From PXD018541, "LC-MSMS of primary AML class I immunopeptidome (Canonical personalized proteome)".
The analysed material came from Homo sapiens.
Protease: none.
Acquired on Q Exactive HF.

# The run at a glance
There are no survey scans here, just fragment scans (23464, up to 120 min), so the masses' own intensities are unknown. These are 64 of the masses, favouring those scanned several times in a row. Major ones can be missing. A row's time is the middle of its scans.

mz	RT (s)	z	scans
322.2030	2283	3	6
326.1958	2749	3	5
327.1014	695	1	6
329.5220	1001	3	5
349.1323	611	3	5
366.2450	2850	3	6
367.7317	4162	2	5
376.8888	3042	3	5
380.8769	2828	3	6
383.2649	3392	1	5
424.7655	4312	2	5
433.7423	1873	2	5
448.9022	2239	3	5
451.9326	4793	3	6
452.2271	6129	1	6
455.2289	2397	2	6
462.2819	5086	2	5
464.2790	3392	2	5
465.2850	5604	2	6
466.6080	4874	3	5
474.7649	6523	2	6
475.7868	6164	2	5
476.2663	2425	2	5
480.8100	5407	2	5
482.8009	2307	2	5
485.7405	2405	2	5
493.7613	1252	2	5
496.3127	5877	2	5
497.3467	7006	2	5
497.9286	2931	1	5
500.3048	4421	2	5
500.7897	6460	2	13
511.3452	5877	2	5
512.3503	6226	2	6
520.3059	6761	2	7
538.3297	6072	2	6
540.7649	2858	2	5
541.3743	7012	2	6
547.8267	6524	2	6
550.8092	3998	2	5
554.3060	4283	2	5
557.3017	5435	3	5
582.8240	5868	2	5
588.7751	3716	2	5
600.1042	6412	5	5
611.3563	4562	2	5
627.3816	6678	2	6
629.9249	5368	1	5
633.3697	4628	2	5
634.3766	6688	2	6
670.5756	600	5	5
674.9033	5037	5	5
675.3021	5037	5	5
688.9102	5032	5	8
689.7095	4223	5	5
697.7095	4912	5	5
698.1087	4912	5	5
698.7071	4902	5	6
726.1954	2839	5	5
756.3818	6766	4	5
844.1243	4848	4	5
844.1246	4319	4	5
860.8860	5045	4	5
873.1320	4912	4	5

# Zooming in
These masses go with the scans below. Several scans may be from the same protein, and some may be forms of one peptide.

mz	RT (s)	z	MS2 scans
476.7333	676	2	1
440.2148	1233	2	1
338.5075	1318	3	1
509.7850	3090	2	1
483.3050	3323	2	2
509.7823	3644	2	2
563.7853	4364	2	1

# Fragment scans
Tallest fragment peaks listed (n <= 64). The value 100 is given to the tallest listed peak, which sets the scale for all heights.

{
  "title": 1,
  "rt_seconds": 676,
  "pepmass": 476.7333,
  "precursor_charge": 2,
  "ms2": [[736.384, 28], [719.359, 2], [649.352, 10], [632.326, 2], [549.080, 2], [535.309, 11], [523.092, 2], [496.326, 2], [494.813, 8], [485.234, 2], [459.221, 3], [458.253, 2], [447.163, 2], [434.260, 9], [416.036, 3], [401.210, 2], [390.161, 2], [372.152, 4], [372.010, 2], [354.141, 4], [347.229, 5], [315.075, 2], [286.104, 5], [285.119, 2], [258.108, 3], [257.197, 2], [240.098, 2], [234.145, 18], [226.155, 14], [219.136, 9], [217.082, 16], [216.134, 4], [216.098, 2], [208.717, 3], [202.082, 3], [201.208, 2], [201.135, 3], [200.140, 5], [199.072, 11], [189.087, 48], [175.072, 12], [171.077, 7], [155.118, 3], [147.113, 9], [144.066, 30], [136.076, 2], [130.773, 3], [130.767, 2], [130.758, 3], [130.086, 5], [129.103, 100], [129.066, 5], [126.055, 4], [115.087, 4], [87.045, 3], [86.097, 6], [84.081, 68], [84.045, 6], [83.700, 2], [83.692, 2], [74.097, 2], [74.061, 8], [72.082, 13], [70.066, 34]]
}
Call: DTSNTSISK, 0.99
Source protein: La-related protein 7 (LARP7, Q4G0J3)
Ions assigned: y1 +K = 147.11; y2 +S = 234.15; y3 +I = 347.23; y4 +S = 434.26; y5 +T = 535.31; y6 +N = 649.35; y7 +S = 736.38; b2 +DT = 217.08; y1-H2O = 129.10; y1-NH3 = 130.09; y2-H2O = 216.13; y6-NH3 = 632.33; y7-NH3 = 719.36; b2-H2O = 199.07; b3-H2O = 286.10; a2 = 189.09; int(SNTS) = 390.16; imm T = 74.06; imm K-NH3 = 84.08; imm L/I = 86.10

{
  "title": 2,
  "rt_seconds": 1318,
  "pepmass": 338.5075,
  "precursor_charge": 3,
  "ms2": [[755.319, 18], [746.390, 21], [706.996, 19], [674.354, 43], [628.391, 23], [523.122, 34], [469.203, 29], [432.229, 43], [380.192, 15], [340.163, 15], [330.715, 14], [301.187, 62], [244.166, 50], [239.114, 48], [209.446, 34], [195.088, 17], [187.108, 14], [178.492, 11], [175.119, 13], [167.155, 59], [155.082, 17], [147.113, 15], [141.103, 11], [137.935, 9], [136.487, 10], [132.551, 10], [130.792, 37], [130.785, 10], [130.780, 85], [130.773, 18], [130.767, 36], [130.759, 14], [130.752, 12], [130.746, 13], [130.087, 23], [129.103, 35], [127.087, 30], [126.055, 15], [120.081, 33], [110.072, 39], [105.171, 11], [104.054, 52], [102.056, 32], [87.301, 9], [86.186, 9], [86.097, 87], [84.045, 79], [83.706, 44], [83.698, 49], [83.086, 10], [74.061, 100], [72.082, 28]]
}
Call: TTHEIMGPK, 0.99
Source protein: Phosphatidylinositol-binding clathrin assembly protein (PICALM, Q13492)
Ions assigned: y1 +K = 147.11; y1(2+) = 74.06; y2 +P = 244.17; y3 +G = 301.19; y4 +M = 432.23; y6 +EI = 674.35; b3 +TTH = 340.16; b4 +E = 469.20; y1-H2O = 129.10; y1-NH3 = 130.09; int(HEI) = 380.19; imm E-H2O = 84.05; imm L/I = 86.10; imm E = 102.06; imm M = 104.05; imm H = 110.07

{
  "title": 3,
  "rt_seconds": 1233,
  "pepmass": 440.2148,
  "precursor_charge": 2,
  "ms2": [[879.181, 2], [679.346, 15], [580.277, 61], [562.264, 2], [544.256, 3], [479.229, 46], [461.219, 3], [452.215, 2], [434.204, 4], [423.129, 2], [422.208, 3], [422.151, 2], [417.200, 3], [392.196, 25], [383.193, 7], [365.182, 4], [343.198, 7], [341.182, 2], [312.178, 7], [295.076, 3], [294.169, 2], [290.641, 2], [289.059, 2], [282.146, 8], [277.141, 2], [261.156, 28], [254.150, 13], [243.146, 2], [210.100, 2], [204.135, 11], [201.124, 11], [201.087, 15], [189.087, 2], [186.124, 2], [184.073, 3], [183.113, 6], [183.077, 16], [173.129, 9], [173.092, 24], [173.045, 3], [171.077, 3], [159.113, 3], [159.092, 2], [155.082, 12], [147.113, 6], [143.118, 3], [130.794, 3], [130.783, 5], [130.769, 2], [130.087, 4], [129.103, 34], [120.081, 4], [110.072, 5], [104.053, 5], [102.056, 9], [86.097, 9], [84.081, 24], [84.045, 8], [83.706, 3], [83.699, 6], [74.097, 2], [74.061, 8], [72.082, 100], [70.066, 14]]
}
Call: EAVTSMGGK, 0.99
Source protein: E3 ubiquitin-protein ligase TRIM34 (TRIM34, Q9BYJ4)
Ions assigned: y1 +K = 147.11; y2 +G = 204.14; y3 +G = 261.16; y4 +M = 392.20; y5 +S = 479.23; y6 +T = 580.28; y6(2+) = 290.64; y7 +V = 679.35; b2 +EA = 201.09; y1-H2O = 129.10; y1-NH3 = 130.09; y2-H2O = 186.12; y3-H2O = 243.15; y5-H2O = 461.22; y6-H2O = 562.26; b2-H2O = 183.08; b3-H2O = 282.15; b4-H2O = 383.19; a1 = 102.06; a2 = 173.09; int(TS-H2O) = 171.08; int(VT-CO) = 173.13; int(VT-H2O) = 183.11; int(TS) = 189.09; int(VT) = 201.12; imm V = 72.08; imm T = 74.06; imm E-H2O = 84.05; imm K-NH3 = 84.08; imm M = 104.05

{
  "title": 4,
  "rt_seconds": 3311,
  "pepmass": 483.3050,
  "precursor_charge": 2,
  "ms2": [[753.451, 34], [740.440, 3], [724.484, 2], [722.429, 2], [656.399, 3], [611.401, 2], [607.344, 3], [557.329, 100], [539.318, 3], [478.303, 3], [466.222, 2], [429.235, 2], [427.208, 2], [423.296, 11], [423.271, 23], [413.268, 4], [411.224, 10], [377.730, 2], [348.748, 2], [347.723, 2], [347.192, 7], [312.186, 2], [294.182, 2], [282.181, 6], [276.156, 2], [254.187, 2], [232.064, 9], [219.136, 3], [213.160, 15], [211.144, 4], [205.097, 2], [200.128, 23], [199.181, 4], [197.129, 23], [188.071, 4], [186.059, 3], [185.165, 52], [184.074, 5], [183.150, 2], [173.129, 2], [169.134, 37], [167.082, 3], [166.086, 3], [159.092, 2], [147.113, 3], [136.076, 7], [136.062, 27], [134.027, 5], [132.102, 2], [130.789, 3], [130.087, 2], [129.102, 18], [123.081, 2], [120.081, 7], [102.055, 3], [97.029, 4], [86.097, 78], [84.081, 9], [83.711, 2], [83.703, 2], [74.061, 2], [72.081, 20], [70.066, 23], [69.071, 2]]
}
Call: IVPVPLAEK, 0.99
Source protein: Small ribosomal subunit protein bS6m (MRPS6, P82932)
Ions assigned: y1 +K = 147.11; y2 +E = 276.16; y3 +A = 347.19; y5 +PL = 557.33; y6 +V = 656.40; y7 +P = 753.45; b2 +IV = 213.16; y1-H2O = 129.10; y1-NH3 = 130.09; y5-H2O = 539.32; a2 = 185.17; int(VP-CO) = 169.13; int(PL-CO) = 183.15; int(VP) = 197.13; int(PL) = 211.14; int(PLA) = 282.18; int(PVP) = 294.18; int(PLAE) = 411.22; int(PVPLA) = 478.30; int(PVPLAE) = 607.34; imm P = 70.07; imm V = 72.08; imm K-NH3 = 84.08; imm L/I = 86.10; imm E = 102.06

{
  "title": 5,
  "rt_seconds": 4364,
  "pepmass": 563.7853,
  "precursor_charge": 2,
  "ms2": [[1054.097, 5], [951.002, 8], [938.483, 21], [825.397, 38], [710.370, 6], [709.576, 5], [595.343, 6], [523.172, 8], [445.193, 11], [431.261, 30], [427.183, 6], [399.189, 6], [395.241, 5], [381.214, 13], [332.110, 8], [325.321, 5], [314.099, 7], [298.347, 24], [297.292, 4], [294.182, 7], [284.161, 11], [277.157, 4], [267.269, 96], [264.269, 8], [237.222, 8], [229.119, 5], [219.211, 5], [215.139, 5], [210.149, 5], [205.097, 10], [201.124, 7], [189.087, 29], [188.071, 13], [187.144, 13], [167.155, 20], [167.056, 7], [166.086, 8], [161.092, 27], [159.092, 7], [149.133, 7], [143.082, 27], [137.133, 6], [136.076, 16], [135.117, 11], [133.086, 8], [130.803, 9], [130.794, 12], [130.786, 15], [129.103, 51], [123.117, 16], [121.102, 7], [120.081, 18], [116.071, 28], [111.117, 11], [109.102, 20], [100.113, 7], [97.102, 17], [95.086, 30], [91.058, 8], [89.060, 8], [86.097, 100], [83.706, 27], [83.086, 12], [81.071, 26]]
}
Call: STIDDTISKF, 0.99
Source protein: Clathrin interactor 1 (CLINT1, Q14677)
Ions assigned: y1 +F = 166.09; y2 +K = 294.18; y3 +S = 381.21; y5 +TI = 595.34; y6 +D = 710.37; y7 +D = 825.40; y8 +I = 938.48; b2 +ST = 189.09; y2-NH3 = 277.16; b3-H2O = 284.16; b4-H2O = 399.19; a2 = 161.09; int(DDT-H2O) = 314.10; int(DDT) = 332.11; int(TIDD) = 445.19; imm L/I = 86.10; imm F = 120.08

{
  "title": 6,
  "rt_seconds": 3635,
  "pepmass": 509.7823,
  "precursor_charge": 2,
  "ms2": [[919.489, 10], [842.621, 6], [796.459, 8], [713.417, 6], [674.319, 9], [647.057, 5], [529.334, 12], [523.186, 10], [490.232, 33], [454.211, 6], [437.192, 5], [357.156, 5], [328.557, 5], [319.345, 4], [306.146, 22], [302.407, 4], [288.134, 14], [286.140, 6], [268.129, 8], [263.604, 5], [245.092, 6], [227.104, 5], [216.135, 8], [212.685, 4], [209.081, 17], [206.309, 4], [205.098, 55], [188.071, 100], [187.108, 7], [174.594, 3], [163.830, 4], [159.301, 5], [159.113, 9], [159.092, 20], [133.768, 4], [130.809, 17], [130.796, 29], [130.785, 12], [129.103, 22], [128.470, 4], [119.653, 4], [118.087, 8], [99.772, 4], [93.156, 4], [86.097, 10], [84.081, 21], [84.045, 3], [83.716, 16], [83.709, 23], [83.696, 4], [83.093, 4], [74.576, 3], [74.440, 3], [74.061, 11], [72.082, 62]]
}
Call: VSKTLPSTW, 0.99
Source protein: Clathrin interactor 1 (CLINT1, Q14677)
Ions assigned: y1 +W = 205.10; y2 +T = 306.15; y4 +PS = 490.23; y8 = 919.49; b2 +VS = 187.11; b5 +KTL = 529.33; b7 +PS = 713.42; y2-H2O = 288.13; b8-H2O = 796.46; a2 = 159.11; int(PST-H2O) = 268.13; int(PST) = 286.14; imm V = 72.08; imm T = 74.06; imm K-NH3 = 84.08; imm L/I = 86.10; imm W = 159.09

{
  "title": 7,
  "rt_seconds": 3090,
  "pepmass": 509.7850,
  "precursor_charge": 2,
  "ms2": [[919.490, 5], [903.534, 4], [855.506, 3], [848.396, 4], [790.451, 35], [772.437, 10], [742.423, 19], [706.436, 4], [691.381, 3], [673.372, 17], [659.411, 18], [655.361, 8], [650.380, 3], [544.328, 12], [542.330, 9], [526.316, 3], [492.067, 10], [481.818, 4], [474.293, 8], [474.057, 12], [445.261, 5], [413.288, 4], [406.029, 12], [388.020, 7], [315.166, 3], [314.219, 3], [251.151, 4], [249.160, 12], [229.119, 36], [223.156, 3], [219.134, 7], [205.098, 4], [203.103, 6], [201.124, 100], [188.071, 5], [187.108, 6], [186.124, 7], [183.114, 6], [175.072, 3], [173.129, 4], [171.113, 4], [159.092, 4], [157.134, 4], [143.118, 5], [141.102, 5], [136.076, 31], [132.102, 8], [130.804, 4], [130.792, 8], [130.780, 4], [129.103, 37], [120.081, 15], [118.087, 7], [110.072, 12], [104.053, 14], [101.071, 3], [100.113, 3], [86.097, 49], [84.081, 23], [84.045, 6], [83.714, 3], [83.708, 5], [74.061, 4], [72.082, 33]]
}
Call: DIMGKKVEV, 0.99
Source protein: DAZ-associated protein 1 (DAZAP1, Q96EP5)
Ions assigned: y1 +V = 118.09; y4 +KVE = 474.29; y6 +GK = 659.41; y7 +M = 790.45; y8 +I = 903.53; b2 +DI = 229.12; b6 = 673.37; b7 +V = 772.44; b6-H2O = 655.36; a2 = 201.12; int(GK) = 186.12; int(GKK) = 314.22; int(GKKV) = 413.29; int(MGKK) = 445.26; imm V = 72.08; imm E-H2O = 84.05; imm K-NH3 = 84.08; imm L/I = 86.10; imm M = 104.05

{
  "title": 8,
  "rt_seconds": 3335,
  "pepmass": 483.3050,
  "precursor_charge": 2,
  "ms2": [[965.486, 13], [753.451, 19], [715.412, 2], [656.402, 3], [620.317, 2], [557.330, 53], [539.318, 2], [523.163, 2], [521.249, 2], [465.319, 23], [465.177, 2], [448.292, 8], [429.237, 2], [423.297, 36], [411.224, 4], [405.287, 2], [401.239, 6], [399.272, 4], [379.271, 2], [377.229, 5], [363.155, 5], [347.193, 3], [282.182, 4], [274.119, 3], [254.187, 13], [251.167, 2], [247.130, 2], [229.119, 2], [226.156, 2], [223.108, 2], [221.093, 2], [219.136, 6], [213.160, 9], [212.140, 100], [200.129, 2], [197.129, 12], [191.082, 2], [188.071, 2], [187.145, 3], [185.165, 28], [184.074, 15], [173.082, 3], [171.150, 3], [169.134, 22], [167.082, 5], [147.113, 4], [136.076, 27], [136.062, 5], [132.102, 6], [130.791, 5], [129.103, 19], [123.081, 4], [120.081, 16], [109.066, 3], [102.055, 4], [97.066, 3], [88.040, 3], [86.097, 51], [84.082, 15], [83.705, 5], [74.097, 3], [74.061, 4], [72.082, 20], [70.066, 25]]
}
The same precursor as scan 4 and at about the same time. Recurring here: that scan's b2, y1, y3, y5, y6 and y7.
Call: IVPVPLAEK, 0.99
Source protein: Small ribosomal subunit protein bS6m (MRPS6, P82932)
Ions assigned: y1 +K = 147.11; y3 +AE = 347.19; y5 +PL = 557.33; y6 +V = 656.40; y7 +P = 753.45; y7(2+) = 377.23; b2 +IV = 213.16; y1-H2O = 129.10; y5-H2O = 539.32; a2 = 185.17; int(PLA) = 282.18; int(PLAE) = 411.22; imm P = 70.07; imm V = 72.08; imm K-NH3 = 84.08; imm L/I = 86.10; imm E = 102.06

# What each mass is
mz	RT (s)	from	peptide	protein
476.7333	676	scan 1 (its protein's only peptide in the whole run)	DTSNTSISK	LARP7 (rests on one peptide)
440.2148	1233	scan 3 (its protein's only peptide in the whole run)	EAVTSMGGK	TRIM34 (rests on one peptide)
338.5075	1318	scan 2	TTHEIMGPK	PICALM
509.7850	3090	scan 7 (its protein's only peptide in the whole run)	DIMGKKVEV	DAZAP1 (rests on one peptide)
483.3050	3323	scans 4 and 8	IVPVPLAEK	MRPS6
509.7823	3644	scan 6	VSKTLPSTW	CLINT1
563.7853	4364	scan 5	STIDDTISKF	CLINT1

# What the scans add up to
- Scans 5 and 6: 2 peptides of Clathrin interactor 1 (CLINT1, Q14677). These scans cover residues 210-219 and 469-477 of its 625 residues.